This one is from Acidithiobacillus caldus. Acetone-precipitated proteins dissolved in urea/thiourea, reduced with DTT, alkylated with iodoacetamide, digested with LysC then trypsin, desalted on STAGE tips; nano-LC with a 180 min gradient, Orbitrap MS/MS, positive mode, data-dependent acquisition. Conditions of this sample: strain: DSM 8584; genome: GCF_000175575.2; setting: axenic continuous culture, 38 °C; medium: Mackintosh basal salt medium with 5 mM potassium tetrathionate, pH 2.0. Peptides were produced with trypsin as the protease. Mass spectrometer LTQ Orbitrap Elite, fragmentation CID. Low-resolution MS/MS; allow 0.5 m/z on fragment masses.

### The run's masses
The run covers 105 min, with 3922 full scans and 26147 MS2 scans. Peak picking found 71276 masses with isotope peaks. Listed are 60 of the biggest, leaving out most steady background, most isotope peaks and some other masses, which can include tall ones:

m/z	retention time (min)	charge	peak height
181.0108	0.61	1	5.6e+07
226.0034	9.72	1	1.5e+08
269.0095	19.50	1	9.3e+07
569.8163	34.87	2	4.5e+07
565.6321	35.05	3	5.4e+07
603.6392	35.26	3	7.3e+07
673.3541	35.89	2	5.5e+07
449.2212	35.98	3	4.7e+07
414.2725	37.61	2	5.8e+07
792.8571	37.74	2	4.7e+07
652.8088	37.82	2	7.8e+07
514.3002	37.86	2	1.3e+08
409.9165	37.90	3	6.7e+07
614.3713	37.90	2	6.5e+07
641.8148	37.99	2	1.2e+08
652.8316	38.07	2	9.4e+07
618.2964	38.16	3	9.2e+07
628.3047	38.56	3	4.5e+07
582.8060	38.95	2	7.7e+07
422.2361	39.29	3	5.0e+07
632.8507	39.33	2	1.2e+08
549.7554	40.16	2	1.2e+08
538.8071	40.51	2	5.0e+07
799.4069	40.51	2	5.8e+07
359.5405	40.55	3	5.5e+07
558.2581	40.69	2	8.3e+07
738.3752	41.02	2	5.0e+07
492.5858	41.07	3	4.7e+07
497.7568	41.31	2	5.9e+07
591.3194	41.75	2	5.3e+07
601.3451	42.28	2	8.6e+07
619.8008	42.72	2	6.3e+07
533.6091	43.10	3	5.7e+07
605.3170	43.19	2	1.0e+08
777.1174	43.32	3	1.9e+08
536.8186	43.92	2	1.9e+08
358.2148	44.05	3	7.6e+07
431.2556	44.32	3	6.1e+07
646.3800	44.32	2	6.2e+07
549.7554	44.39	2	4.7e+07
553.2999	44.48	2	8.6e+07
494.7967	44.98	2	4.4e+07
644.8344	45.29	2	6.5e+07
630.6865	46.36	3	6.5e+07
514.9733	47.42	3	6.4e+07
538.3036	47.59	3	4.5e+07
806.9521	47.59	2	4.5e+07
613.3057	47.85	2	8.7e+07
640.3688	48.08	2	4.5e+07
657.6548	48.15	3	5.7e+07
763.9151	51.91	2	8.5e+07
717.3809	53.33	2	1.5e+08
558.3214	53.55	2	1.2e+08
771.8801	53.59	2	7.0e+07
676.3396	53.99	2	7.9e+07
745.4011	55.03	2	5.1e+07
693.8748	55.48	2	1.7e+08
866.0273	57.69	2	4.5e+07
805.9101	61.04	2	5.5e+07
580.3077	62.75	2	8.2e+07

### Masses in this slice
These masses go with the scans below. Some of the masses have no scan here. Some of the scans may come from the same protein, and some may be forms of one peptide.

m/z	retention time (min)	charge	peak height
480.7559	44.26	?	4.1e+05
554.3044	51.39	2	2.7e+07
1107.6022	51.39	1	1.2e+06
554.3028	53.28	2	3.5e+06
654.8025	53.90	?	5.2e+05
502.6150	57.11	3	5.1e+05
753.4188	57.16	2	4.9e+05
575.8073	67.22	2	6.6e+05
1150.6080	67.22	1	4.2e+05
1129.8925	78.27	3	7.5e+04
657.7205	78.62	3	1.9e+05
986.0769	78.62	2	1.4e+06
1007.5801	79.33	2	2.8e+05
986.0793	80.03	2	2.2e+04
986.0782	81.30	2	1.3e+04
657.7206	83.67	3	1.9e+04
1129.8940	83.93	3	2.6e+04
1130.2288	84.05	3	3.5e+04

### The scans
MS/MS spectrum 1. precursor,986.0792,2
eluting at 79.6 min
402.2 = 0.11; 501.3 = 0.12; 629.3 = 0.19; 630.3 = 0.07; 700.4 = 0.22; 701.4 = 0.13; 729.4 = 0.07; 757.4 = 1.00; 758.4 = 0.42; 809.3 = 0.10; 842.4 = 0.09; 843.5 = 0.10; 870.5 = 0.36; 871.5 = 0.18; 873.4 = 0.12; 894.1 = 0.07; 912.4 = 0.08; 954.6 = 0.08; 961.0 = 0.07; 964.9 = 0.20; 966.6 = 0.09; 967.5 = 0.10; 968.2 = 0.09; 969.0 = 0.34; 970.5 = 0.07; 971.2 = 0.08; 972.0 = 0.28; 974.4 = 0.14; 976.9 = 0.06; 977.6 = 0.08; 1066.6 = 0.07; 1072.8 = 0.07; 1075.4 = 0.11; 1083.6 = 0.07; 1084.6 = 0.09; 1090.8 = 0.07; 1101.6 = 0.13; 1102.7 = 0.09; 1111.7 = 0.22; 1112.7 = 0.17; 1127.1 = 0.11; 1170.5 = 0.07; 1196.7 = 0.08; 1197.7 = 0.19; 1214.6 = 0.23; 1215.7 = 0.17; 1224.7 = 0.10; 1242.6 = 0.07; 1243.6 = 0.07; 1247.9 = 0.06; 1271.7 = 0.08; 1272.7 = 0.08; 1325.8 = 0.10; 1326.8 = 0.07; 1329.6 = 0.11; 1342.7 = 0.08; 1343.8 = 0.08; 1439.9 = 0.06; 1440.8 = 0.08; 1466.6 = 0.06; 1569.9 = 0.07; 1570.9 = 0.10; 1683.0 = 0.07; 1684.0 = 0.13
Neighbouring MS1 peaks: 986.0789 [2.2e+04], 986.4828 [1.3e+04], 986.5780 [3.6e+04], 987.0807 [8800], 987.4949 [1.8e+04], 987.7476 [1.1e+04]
Annotated peaks: 402.2 [y4+] | 501.3 [y5+] | 629.3 [y6+ or b6-NH3+] | 700.4 [y7+] | 701.4 [y7+ 13C] | 729.4 [b7-H2O+] | 757.4 [y8+] | 758.4 [y8+ 13C] | 842.4 [b8-H2O+] | 843.5 [b8-NH3+] | 870.5 [y9+] | 871.5 [y9+ 13C] | 873.4 [y17++] | 966.6 [y10-NH3+] | 970.5 [b9-H2O+] | 1083.6 [b10-H2O+] | 1084.6 [b10-NH3+] | 1101.6 [b10+] | 1102.7 [b10+ 13C] | 1111.7 [y11+] | 1112.7 [y11+ 13C] | 1196.7 [b11-H2O+] | 1197.7 [b11-NH3+] | 1214.6 [b11+] | 1215.7 [b11+ 13C] | 1224.7 [y12+] | 1271.7 [b12+] | 1272.7 [b12+ 13C] | 1325.8 [y13+] | 1326.8 [y13+ 13C] | 1342.7 [b13+] | 1343.8 [b13+ 13C] | 1439.9 [y14+] | 1569.9 [b15+] | 1683.0 [b16+]
Putative peptide: LIFSANTLQLLGAQVLGGR [99%]
From: Pyridine nucleotide-disulfide oxidoreductase (BAE30_14305, A0A1E7YSF5)

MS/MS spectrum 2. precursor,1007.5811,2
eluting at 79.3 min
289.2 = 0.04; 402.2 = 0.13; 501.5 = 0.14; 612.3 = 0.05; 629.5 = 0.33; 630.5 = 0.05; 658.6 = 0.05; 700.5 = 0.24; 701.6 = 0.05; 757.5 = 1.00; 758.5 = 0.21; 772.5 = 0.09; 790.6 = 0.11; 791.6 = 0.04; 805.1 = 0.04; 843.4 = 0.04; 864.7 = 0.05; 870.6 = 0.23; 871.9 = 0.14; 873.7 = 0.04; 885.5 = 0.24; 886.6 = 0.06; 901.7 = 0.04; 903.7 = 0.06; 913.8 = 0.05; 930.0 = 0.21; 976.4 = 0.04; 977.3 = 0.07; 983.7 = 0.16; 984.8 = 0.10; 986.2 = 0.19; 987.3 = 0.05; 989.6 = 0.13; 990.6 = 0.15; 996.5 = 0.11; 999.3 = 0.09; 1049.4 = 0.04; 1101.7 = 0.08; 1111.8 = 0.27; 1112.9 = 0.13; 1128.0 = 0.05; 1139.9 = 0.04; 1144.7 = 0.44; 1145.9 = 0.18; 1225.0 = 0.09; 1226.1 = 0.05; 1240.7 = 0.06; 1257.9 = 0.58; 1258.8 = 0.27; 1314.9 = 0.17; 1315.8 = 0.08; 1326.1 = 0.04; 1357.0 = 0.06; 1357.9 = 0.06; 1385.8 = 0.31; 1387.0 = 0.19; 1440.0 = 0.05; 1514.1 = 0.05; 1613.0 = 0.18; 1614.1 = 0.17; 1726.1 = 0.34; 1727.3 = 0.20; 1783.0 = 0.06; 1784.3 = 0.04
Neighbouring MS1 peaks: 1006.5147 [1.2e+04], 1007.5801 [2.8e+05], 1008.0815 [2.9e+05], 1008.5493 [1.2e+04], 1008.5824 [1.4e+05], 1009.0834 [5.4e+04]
Against scan 1, the neutral mass is about 43.00 Da heavier. The peaks in common include scan 1's y4+, y5+, y7+, y8+, y9+, y11+, y12+ and y14+. Moved by the same mass: that scan's b10+ to 1144.7, b11+ to 1257.9, b12+ to 1314.9, b13+ to 1385.8, b15+ to 1613.0.
Annotated peaks: 289.2 [y3+] | 402.2 [y4+] | 501.5 [y5+] | 629.5 [y6+] | 630.5 [y6+ 13C] | 700.5 [y7+] | 701.6 [y7+ 13C] | 757.5 [y8+] | 758.5 [y8+ 13C] | 772.5 [b7-H2O+] | 790.6 [b7+ or y16-H2O++] | 870.6 [y9+] | 885.5 [b8-H2O+] | 903.7 [b8+] | 930.0 [y18++] | 983.7 [y10+] | 984.8 [y10+ 13C] | 1111.8 [y11+] | 1112.9 [y11+ 13C] | 1144.7 [b10+] | 1225.0 [y12+] | 1226.1 [y12+ 13C] | 1240.7 [b11-NH3+] | 1257.9 [b11+] | 1258.8 [b11+ 13C] | 1314.9 [b12+] | 1315.8 [b12+ 13C] | 1357.9 [a13+] | 1385.8 [b13+] | 1387.0 [b13+ 13C] | 1440.0 [y14+] | 1514.1 [b14+] | 1613.0 [b15+] | 1614.1 [b15+ 13C] | 1726.1 [b16+] | 1727.3 [b16+ 13C] | 1783.0 [b17+]
Putative peptide: [Carbamyl]-LIFSANTLQLLGAQVLGGR [90%]
From: Pyridine nucleotide-disulfide oxidoreductase (BAE30_14305, A0A1E7YSF5)

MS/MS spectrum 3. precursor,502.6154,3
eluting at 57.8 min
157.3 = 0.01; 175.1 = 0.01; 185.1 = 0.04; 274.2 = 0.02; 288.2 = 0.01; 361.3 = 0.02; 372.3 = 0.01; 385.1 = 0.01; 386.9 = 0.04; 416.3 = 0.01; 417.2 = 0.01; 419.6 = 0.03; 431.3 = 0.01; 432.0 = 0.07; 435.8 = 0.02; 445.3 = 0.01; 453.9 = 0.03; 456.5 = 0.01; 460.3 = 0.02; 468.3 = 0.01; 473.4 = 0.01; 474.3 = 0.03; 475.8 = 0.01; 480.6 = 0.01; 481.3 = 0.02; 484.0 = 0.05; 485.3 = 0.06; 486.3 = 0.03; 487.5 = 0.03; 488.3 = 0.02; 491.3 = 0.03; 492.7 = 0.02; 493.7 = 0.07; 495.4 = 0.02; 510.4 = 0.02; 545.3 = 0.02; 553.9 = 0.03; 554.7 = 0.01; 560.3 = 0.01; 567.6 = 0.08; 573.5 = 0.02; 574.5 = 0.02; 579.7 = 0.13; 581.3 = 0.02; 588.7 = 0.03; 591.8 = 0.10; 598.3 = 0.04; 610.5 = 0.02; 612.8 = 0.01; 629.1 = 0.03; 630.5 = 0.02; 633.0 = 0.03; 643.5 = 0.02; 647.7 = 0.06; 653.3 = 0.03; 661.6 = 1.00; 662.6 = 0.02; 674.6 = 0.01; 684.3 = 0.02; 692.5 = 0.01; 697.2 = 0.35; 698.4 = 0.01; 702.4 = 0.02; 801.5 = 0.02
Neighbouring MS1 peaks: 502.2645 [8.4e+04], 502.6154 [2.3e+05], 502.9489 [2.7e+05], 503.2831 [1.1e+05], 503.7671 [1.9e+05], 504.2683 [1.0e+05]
Annotated peaks: 185.1 [b2+] | 453.9 [y7++] | 545.3 [b10++] | 567.6 [y9++] | 633.0 [y10++] | 661.6 [y11++] | 697.2 [y12++]
Putative peptide: IAGMNLYGLRELR [99%]
From: Pyridine nucleotide-disulfide oxidoreductase (BAE30_14305, A0A1E7YSF5)

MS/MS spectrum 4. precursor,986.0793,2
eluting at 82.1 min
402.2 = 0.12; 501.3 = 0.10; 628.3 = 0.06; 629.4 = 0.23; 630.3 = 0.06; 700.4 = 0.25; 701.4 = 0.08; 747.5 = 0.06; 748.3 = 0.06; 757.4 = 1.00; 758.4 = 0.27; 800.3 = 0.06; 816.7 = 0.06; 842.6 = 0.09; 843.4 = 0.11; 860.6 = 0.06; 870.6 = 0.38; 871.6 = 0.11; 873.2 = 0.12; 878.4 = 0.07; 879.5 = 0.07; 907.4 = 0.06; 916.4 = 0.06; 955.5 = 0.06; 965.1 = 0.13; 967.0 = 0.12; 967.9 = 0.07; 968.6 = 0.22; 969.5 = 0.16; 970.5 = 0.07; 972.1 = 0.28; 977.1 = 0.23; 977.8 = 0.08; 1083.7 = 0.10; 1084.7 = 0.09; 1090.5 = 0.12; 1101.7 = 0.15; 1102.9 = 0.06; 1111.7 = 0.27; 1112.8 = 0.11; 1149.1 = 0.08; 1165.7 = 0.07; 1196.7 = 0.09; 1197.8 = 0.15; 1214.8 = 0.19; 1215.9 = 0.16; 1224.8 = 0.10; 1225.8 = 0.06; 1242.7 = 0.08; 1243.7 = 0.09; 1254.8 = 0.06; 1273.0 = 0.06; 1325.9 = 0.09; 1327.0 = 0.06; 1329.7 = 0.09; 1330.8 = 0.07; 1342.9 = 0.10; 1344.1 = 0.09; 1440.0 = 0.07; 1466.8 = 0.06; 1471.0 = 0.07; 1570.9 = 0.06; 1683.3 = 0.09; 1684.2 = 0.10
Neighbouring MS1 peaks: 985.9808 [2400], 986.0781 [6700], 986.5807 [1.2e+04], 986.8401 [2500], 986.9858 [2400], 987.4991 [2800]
Same precursor as scan 1, but 3 min later. The peaks in common include that scan's y5+, y7+, y8+, y9+, y11+, y12+, y13+ and y17++.
Annotated peaks: 402.2 [y4+] | 501.3 [y5+] | 628.3 [b6-H2O+] | 629.4 [y6+ or b6-NH3+] | 700.4 [y7+] | 701.4 [y7+ 13C] | 747.5 [b7+] | 757.4 [y8+] | 758.4 [y8+ 13C] | 842.6 [b8-H2O+] | 843.4 [b8-NH3+] | 860.6 [b8+] | 870.6 [y9+] | 871.6 [y9+ 13C] | 873.2 [y17++] | 977.1 [precursor-H2O++] | 1083.7 [b10-H2O+] | 1101.7 [b10+] | 1102.9 [b10+ 13C] | 1111.7 [y11+] | 1112.8 [y11+ 13C] | 1196.7 [b11-H2O+] | 1197.8 [b11-NH3+] | 1214.8 [b11+] | 1215.9 [b11+ 13C] | 1224.8 [y12+] | 1225.8 [y12+ 13C] | 1243.7 [a12+] | 1254.8 [b12-NH3+] | 1325.9 [y13+] | 1327.0 [y13+ 13C] | 1342.9 [b13+] | 1344.1 [b13+ 13C] | 1471.0 [b14+]
Putative peptide: LIFSANTLQLLGAQVLGGR [99%]
From: Pyridine nucleotide-disulfide oxidoreductase (BAE30_14305, A0A1E7YSF5)

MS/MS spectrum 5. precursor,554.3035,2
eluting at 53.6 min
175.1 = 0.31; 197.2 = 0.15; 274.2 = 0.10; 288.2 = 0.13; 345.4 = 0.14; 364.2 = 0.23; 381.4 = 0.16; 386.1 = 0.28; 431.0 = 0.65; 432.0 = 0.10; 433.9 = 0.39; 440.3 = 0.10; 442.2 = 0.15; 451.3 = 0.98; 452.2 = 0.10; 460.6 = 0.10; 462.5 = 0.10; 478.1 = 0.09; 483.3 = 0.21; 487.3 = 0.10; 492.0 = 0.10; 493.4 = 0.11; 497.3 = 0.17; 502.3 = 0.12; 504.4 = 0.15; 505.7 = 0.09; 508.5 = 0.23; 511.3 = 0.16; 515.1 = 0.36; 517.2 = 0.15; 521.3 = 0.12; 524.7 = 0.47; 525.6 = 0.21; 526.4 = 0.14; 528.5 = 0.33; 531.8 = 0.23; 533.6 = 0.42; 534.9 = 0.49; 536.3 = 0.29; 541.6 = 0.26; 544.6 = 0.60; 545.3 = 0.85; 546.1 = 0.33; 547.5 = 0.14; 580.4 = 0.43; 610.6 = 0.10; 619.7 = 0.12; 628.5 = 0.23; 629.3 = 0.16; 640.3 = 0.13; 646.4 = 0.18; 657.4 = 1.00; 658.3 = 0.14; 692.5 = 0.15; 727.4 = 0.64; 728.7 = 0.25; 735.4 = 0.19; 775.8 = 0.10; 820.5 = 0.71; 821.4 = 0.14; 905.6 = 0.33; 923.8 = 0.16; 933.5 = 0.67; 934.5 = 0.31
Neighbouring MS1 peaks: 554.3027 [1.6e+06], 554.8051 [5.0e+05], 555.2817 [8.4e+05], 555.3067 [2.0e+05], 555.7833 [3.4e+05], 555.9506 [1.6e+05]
Annotated peaks: 175.1 [y1+] | 288.2 [y2+] | 345.4 [y3+] | 433.9 [y7++] | 462.5 [y8++] | 487.3 [b5+] | 508.5 [y4+] | 545.3 [precursor-H2O++] | 735.4 [y6+] | 820.5 [b8+] | 821.4 [b8+ 13C] | 933.5 [b9+] | 934.5 [b9+ 13C]
Putative peptide: IAGMNLYGLR [99%]
From: Pyridine nucleotide-disulfide oxidoreductase (BAE30_14305, A0A1E7YSF5)

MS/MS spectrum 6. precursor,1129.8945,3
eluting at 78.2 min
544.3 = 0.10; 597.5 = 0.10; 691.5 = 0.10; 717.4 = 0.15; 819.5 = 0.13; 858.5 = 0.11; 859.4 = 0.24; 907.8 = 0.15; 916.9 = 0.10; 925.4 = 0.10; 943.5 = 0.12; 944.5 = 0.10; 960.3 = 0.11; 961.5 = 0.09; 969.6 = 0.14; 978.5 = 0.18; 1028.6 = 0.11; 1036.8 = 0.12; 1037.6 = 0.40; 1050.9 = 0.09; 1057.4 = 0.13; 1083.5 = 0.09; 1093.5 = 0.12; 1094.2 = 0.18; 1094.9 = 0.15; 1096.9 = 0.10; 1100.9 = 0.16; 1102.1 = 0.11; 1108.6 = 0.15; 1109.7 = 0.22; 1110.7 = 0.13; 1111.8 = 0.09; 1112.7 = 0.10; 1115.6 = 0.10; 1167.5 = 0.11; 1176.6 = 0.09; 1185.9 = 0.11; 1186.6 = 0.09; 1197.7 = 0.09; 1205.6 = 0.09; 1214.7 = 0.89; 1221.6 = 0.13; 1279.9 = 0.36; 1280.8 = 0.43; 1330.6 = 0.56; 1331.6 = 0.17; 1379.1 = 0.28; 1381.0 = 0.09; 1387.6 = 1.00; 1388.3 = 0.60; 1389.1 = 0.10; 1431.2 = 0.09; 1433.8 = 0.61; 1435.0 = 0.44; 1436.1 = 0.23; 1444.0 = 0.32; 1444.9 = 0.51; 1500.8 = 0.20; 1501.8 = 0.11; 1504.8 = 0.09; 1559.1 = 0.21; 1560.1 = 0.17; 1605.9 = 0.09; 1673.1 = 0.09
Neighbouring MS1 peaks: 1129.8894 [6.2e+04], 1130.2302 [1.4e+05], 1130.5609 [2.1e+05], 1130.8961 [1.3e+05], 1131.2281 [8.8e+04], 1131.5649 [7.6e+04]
Annotated peaks: 544.3 [y5+] | 597.5 [b6-H2O+] | 691.5 [y6+] | 717.4 [y13++] | 819.5 [y7+] | 907.8 [y17++] | 925.4 [y26+++] | 943.5 [b9-H2O+] | 1037.6 [y9+] | 1093.5 [y20++] | 1108.6 [y10+] | 1185.9 [y22++] | 1221.6 [y11+] | 1279.9 [y24++] | 1330.6 [y25++] | 1387.6 [y26++] | 1433.8 [y13+] | 1435.0 [y13+ 13C] | 1444.0 [y27++] | 1504.8 [y14+] | 1559.1 [b30++] | 1605.9 [y15+]
Putative peptide: TTGELLNTMGLAIQMHATAPDLASMQFGSQPR [99%]
From: Pyridine nucleotide-disulfide oxidoreductase (BAE30_14305, A0A1E7YSF5)

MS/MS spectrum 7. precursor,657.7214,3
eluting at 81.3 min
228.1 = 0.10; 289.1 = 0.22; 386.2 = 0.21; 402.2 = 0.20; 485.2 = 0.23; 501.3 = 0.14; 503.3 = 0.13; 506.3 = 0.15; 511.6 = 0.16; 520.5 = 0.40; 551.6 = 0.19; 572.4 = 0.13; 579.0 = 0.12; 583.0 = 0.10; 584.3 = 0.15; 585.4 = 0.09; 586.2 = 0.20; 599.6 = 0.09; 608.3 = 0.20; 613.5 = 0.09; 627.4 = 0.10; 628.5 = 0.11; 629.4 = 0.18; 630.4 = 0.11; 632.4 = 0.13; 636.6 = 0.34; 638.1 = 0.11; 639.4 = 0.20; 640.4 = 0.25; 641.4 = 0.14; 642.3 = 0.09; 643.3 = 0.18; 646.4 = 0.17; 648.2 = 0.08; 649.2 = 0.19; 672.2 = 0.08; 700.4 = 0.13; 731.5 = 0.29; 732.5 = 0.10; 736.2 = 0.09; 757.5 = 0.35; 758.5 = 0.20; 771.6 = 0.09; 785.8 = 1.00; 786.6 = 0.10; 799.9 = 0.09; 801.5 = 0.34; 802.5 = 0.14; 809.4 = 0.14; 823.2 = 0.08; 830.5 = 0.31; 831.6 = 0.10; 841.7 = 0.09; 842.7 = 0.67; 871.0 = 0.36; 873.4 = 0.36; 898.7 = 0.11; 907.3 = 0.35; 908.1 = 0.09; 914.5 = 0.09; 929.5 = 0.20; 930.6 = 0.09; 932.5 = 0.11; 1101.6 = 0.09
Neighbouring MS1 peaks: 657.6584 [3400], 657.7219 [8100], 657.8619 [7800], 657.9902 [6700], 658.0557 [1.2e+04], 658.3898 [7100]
The same neutral mass as scan 1, in a different charge state, but 2 min later. Recurring here: that scan's b10+, y4+, y5+, y7+, y8+ and y17++.
Annotated peaks: 289.1 [y3+] | 402.2 [y4+] | 501.3 [y5+] | 551.6 [b10++] | 629.4 [y6+] | 636.6 [b12++] | 646.4 [b6+] | 700.4 [y7+] | 736.2 [b14++] | 757.5 [y8+] | 758.5 [y8+ 13C] | 785.8 [b15++] | 873.4 [y17++] | 929.5 [y18++] | 1101.6 [b10+]
Putative peptide: LIFSANTLQLLGAQVLGGR [99%]
From: Pyridine nucleotide-disulfide oxidoreductase (BAE30_14305, A0A1E7YSF5)

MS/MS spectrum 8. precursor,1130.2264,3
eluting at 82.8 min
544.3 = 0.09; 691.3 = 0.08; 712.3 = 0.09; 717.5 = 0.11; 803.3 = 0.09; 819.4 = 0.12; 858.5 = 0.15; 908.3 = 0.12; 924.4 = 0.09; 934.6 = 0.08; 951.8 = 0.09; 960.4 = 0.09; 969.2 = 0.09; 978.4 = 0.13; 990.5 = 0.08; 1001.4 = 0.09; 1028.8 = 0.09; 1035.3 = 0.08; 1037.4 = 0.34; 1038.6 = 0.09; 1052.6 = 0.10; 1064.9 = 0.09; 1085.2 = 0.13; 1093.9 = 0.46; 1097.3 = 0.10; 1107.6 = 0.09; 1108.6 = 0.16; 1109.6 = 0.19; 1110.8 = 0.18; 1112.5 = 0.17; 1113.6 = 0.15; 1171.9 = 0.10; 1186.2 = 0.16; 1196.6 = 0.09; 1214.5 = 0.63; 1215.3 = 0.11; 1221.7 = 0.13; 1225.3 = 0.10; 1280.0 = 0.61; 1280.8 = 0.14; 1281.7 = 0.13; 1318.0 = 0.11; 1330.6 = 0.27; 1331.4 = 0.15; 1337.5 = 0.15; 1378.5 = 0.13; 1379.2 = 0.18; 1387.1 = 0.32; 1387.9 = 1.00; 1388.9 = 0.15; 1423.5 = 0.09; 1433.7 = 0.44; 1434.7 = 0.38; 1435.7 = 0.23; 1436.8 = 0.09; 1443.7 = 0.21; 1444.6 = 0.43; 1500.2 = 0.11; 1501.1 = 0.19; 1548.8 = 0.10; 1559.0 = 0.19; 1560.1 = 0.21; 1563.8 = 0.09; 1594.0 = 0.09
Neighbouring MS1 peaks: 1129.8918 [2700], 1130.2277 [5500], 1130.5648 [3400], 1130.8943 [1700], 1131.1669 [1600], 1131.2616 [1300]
Annotated peaks: 544.3 [y5+] | 691.3 [y6+] | 712.3 [b7-NH3+] | 803.3 [y7-NH3+] | 908.3 [y17++] | 969.2 [b19-H2O++] | 978.4 [b19++] | 990.5 [a10+] | 1001.4 [b10-NH3+] | 1037.4 [y19++] | 1038.6 [y9+] | 1093.9 [y20++] | 1109.6 [y10+] | 1186.2 [y22++] | 1214.5 [y23++] | 1280.0 [y24++] | 1330.6 [y25++] | 1337.5 [y12+] | 1387.9 [y26++] | 1423.5 [b27++] | 1443.7 [b14+] | 1444.6 [y27++] | 1501.1 [y28++] | 1594.0 [y30++]
Putative peptide: TTGELLNTMGLAIQMHATAPDLASMQ[Deamidated]FGSQPR [35%]; alternatively TTGELLNTMGLAIQ[Deamidated]MHATAPDLASMQFGSQPR [20%]; alternatively TTGELLNTMGLAIQMHATAPDLASMQFGSQPR at M+1 [10%]; alternatively other [35%]
From: Pyridine nucleotide-disulfide oxidoreductase (BAE30_14305, A0A1E7YSF5), if the peptide is right

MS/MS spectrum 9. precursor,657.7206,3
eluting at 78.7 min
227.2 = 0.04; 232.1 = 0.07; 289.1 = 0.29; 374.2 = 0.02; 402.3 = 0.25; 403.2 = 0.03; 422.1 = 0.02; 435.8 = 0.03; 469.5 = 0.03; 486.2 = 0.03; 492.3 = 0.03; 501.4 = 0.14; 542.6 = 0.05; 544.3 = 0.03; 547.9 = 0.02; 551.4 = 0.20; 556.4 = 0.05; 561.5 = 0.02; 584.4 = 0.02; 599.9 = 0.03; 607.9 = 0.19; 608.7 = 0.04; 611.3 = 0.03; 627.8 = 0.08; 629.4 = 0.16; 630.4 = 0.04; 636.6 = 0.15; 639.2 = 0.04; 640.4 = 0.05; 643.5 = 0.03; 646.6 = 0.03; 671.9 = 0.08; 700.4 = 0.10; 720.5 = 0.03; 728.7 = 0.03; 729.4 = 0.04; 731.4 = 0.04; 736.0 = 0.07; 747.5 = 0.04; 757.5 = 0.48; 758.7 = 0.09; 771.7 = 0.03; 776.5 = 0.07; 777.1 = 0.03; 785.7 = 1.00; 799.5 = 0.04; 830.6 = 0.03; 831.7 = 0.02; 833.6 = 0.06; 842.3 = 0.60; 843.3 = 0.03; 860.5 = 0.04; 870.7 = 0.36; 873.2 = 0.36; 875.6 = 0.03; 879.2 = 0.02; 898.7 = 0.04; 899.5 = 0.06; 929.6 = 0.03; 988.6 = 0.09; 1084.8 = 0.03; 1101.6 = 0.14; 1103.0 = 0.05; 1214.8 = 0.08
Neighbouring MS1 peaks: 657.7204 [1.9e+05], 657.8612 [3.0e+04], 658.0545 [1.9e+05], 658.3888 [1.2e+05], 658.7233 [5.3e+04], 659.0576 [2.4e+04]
The same precursor as scan 7, but 3 min earlier. Shared peaks include scan 7's y3+, y4+, y5+, y6+, y7+, y8+, y17++ and y18++.
Annotated peaks: 227.2 [b2+] | 232.1 [y2+] | 289.1 [y3+] | 374.2 [b3+] | 402.3 [y4+] | 403.2 [y4+ 13C] | 435.8 [y9++] | 492.3 [y10++] | 501.4 [y5+] | 551.4 [b10++] | 556.4 [y11++] | 607.9 [b11++] | 611.3 [y6-H2O+] | 629.4 [y6+] | 630.4 [y6+ 13C] | 636.6 [b12++] | 671.9 [b13++] | 700.4 [y7+] | 720.5 [y14++] | 729.4 [b7-H2O+] | 736.0 [b14++] | 747.5 [b7+] | 757.5 [y8+] | 758.7 [y8+ 13C] | 785.7 [b15++] | 799.5 [y16++] | 842.3 [b16++] | 860.5 [b8+] | 870.7 [b17++] | 873.2 [y17++] | 929.6 [y18++] | 988.6 [b9+] | 1101.6 [b10+] | 1214.8 [b11+]
Putative peptide: LIFSANTLQLLGAQVLGGR [99%]
From: Pyridine nucleotide-disulfide oxidoreductase (BAE30_14305, A0A1E7YSF5)

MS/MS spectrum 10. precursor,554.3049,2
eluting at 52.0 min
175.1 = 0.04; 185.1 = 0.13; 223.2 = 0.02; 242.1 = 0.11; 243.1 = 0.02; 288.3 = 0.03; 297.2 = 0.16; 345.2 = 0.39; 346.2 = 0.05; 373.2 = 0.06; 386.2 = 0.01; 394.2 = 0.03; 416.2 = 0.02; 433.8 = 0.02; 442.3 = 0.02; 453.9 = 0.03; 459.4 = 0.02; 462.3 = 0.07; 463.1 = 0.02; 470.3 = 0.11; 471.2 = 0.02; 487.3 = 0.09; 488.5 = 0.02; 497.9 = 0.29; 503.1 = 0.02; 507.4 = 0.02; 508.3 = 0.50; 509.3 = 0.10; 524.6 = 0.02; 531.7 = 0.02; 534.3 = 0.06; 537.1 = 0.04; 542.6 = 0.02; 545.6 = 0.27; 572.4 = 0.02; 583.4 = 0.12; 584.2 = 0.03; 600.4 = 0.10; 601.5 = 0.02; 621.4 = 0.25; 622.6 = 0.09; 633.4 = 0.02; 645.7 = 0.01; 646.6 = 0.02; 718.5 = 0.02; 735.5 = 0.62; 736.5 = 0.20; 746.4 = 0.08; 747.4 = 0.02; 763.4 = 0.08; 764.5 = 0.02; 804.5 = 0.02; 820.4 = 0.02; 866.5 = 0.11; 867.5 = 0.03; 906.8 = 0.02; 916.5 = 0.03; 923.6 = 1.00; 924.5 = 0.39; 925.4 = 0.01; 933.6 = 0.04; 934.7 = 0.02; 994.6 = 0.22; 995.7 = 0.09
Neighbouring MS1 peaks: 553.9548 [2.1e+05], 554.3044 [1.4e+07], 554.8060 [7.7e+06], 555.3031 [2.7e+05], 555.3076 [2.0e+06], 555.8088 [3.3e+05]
The same precursor as scan 5, but 2 min earlier. Recurring here: scan 5's b9+, y1+, y2+, y3+, y4+, y6+, y7++ and y8++.
Annotated peaks: 175.1 [y1+] | 185.1 [b2+] | 242.1 [b3+] | 288.3 [y2+] | 345.2 [y3+] | 373.2 [b4+] | 433.8 [y7++] | 459.4 [a5+] | 462.3 [y8++] | 470.3 [b5-NH3+] | 471.2 [b5-NH3+ 13C] | 487.3 [b5+] | 488.5 [b5+ 13C] | 497.9 [y9++] | 508.3 [y4+] | 509.3 [y4+ 13C] | 545.6 [precursor-H2O++] | 572.4 [a6+] | 583.4 [b6-NH3+] | 584.2 [b6-NH3+ 13C] | 600.4 [b6+] | 601.5 [b6+ 13C] | 621.4 [y5+] | 622.6 [y5+ 13C] | 735.5 [y6+] | 736.5 [y6+ 13C] | 746.4 [b7-NH3+] | 747.4 [b7-NH3+ 13C] | 763.4 [b7+] | 764.5 [b7+ 13C] | 820.4 [b8+] | 866.5 [y7+] | 867.5 [y7+ 13C] | 916.5 [b9-NH3+] | 923.6 [y8+] | 924.5 [y8+ 13C] | 933.6 [b9+] | 934.7 [b9+ 13C] | 994.6 [y9+] | 995.7 [y9+ 13C]
Putative peptide: IAGMNLYGLR [99%]
From: Pyridine nucleotide-disulfide oxidoreductase (BAE30_14305, A0A1E7YSF5)

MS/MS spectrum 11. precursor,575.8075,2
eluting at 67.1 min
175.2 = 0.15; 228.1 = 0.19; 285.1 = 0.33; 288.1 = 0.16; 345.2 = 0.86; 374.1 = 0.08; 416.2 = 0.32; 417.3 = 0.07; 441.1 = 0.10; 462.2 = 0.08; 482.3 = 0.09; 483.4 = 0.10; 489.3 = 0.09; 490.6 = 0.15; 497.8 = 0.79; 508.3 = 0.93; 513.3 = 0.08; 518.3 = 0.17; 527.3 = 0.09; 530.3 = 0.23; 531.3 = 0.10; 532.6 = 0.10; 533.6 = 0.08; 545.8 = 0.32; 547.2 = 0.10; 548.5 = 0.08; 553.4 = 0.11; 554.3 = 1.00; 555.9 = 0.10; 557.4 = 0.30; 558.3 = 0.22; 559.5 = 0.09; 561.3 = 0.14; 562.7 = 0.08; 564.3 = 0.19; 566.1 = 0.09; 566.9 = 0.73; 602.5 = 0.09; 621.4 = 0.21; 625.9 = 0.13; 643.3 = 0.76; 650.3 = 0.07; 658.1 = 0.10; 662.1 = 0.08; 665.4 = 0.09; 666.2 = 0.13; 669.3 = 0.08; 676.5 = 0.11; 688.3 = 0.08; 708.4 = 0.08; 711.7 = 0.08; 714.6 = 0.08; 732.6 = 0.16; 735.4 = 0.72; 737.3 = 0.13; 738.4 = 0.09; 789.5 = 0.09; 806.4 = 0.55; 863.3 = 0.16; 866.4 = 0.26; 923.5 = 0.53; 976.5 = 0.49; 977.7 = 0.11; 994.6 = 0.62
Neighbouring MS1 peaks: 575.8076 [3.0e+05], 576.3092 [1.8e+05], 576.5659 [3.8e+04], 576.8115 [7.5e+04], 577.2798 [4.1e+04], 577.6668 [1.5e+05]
Against scan 10, this peptide measures about 43.01 Da heavier. Shared peaks include scan 10's y4+, y5+, y6+, y7+, y8+, y8++, y9+ and y9++. Moved by the same mass: scan 10's b2+ to 228.1, b3+ to 285.1, b4+ to 416.2, b5+ to 530.3, b6+ to 643.3.
Annotated peaks: 175.2 [y1+] | 228.1 [b2+] | 285.1 [b3+] | 288.1 [y2+] | 345.2 [y3+] | 416.2 [b4+] | 417.3 [b4+ 13C] | 462.2 [y8++] | 497.8 [y9++] | 508.3 [y4+] | 513.3 [b5-NH3+] | 530.3 [b5+] | 531.3 [b5+ 13C] | 566.9 [precursor-H2O++] | 621.4 [y5+] | 643.3 [b6+] | 735.4 [y6+] | 806.4 [b7+] | 863.3 [b8+] | 866.4 [y7+] | 923.5 [y8+] | 976.5 [b9+] | 977.7 [b9+ 13C] | 994.6 [y9+]
Putative peptide: [Carbamyl]-IAGMNLYGLR [90%]
From: Pyridine nucleotide-disulfide oxidoreductase (BAE30_14305, A0A1E7YSF5)

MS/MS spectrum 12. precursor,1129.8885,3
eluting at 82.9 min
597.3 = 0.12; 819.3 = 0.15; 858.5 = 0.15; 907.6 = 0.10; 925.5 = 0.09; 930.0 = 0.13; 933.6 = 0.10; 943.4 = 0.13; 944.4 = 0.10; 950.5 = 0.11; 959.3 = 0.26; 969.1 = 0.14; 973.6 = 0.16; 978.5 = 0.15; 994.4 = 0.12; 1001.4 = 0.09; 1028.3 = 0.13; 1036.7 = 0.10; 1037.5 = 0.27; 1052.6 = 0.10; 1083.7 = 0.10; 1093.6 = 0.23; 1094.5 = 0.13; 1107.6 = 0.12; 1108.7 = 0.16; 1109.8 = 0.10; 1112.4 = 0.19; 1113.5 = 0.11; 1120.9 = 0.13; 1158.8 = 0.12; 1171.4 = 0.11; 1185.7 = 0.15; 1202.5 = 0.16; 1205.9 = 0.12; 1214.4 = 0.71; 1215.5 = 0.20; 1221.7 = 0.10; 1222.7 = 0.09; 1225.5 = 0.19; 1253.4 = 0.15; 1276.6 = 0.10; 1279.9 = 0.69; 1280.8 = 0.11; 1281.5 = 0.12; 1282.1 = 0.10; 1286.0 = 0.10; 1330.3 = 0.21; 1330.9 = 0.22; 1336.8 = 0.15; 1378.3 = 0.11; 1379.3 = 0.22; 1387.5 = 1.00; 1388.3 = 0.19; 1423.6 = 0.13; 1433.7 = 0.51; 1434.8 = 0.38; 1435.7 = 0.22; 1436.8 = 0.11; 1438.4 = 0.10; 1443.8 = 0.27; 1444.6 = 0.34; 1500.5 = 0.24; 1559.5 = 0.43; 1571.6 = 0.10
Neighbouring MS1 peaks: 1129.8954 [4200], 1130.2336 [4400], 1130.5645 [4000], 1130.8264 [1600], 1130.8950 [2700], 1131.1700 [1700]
The same precursor as scan 6, but 5 min later. The peaks in common include scan 6's y9+, y11+, y13+, y17++, y20++, y24++, y25++ and y26++.
Annotated peaks: 819.3 [y7+] | 907.6 [y17++] | 950.5 [y8+] | 969.1 [b19-H2O++] | 1037.5 [y9+] | 1093.6 [y20++] | 1185.7 [y22++ or b12-NH3+] | 1214.4 [y23++] | 1221.7 [y11+] | 1222.7 [y11+ 13C] | 1279.9 [y24++] | 1330.3 [y25++] | 1387.5 [y26++] | 1433.7 [y13+] | 1434.8 [y13+ 13C] | 1443.8 [b14+ or y27++] | 1500.5 [y28++]
Putative peptide: TTGELLNTMGLAIQMHATAPDLASMQFGSQPR [99%]
From: Pyridine nucleotide-disulfide oxidoreductase (BAE30_14305, A0A1E7YSF5)

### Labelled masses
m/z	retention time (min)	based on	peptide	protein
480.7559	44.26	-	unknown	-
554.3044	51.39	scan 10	IAGMNLYGLR	Pyridine nucleotide-disulfide oxidoreductase (A0A1E7YSF5)
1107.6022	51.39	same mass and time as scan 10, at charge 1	IAGMNLYGLR	Pyridine nucleotide-disulfide oxidoreductase (A0A1E7YSF5)
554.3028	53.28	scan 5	IAGMNLYGLR	Pyridine nucleotide-disulfide oxidoreductase (A0A1E7YSF5)
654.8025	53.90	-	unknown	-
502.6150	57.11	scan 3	IAGMNLYGLRELR	Pyridine nucleotide-disulfide oxidoreductase (A0A1E7YSF5)
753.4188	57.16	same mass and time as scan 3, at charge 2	IAGMNLYGLRELR	Pyridine nucleotide-disulfide oxidoreductase (A0A1E7YSF5)
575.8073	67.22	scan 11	[Carbamyl]-IAGMNLYGLR	Pyridine nucleotide-disulfide oxidoreductase (A0A1E7YSF5)
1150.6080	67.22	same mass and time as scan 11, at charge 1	[Carbamyl]-IAGMNLYGLR	Pyridine nucleotide-disulfide oxidoreductase (A0A1E7YSF5)
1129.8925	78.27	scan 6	TTGELLNTMGLAIQMHATAPDLASMQFGSQPR	Pyridine nucleotide-disulfide oxidoreductase (A0A1E7YSF5)
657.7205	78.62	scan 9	LIFSANTLQLLGAQVLGGR	Pyridine nucleotide-disulfide oxidoreductase (A0A1E7YSF5)
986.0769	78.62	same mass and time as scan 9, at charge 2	LIFSANTLQLLGAQVLGGR	Pyridine nucleotide-disulfide oxidoreductase (A0A1E7YSF5)
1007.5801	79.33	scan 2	[Carbamyl]-LIFSANTLQLLGAQVLGGR	Pyridine nucleotide-disulfide oxidoreductase (A0A1E7YSF5)
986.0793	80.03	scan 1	LIFSANTLQLLGAQVLGGR	Pyridine nucleotide-disulfide oxidoreductase (A0A1E7YSF5)
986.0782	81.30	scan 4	LIFSANTLQLLGAQVLGGR	Pyridine nucleotide-disulfide oxidoreductase (A0A1E7YSF5)
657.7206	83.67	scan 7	LIFSANTLQLLGAQVLGGR	Pyridine nucleotide-disulfide oxidoreductase (A0A1E7YSF5)
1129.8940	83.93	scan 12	TTGELLNTMGLAIQMHATAPDLASMQFGSQPR	Pyridine nucleotide-disulfide oxidoreductase (A0A1E7YSF5)
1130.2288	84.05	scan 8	TTGELLNTMGLAIQMHATAPDLASMQ[Deamidated]FGSQPR (only a guess)	Pyridine nucleotide-disulfide oxidoreductase (A0A1E7YSF5), if the peptide is right

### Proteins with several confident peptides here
- Scans 1, 2, 3, 4, 5, 6, 7, 9, 10, 11 and 12: 4 peptides of Pyridine nucleotide-disulfide oxidoreductase (BAE30_14305, A0A1E7YSF5). These scans cover residues 310-322 and 382-432 of its 467 residues. Scan 8 may belong here too.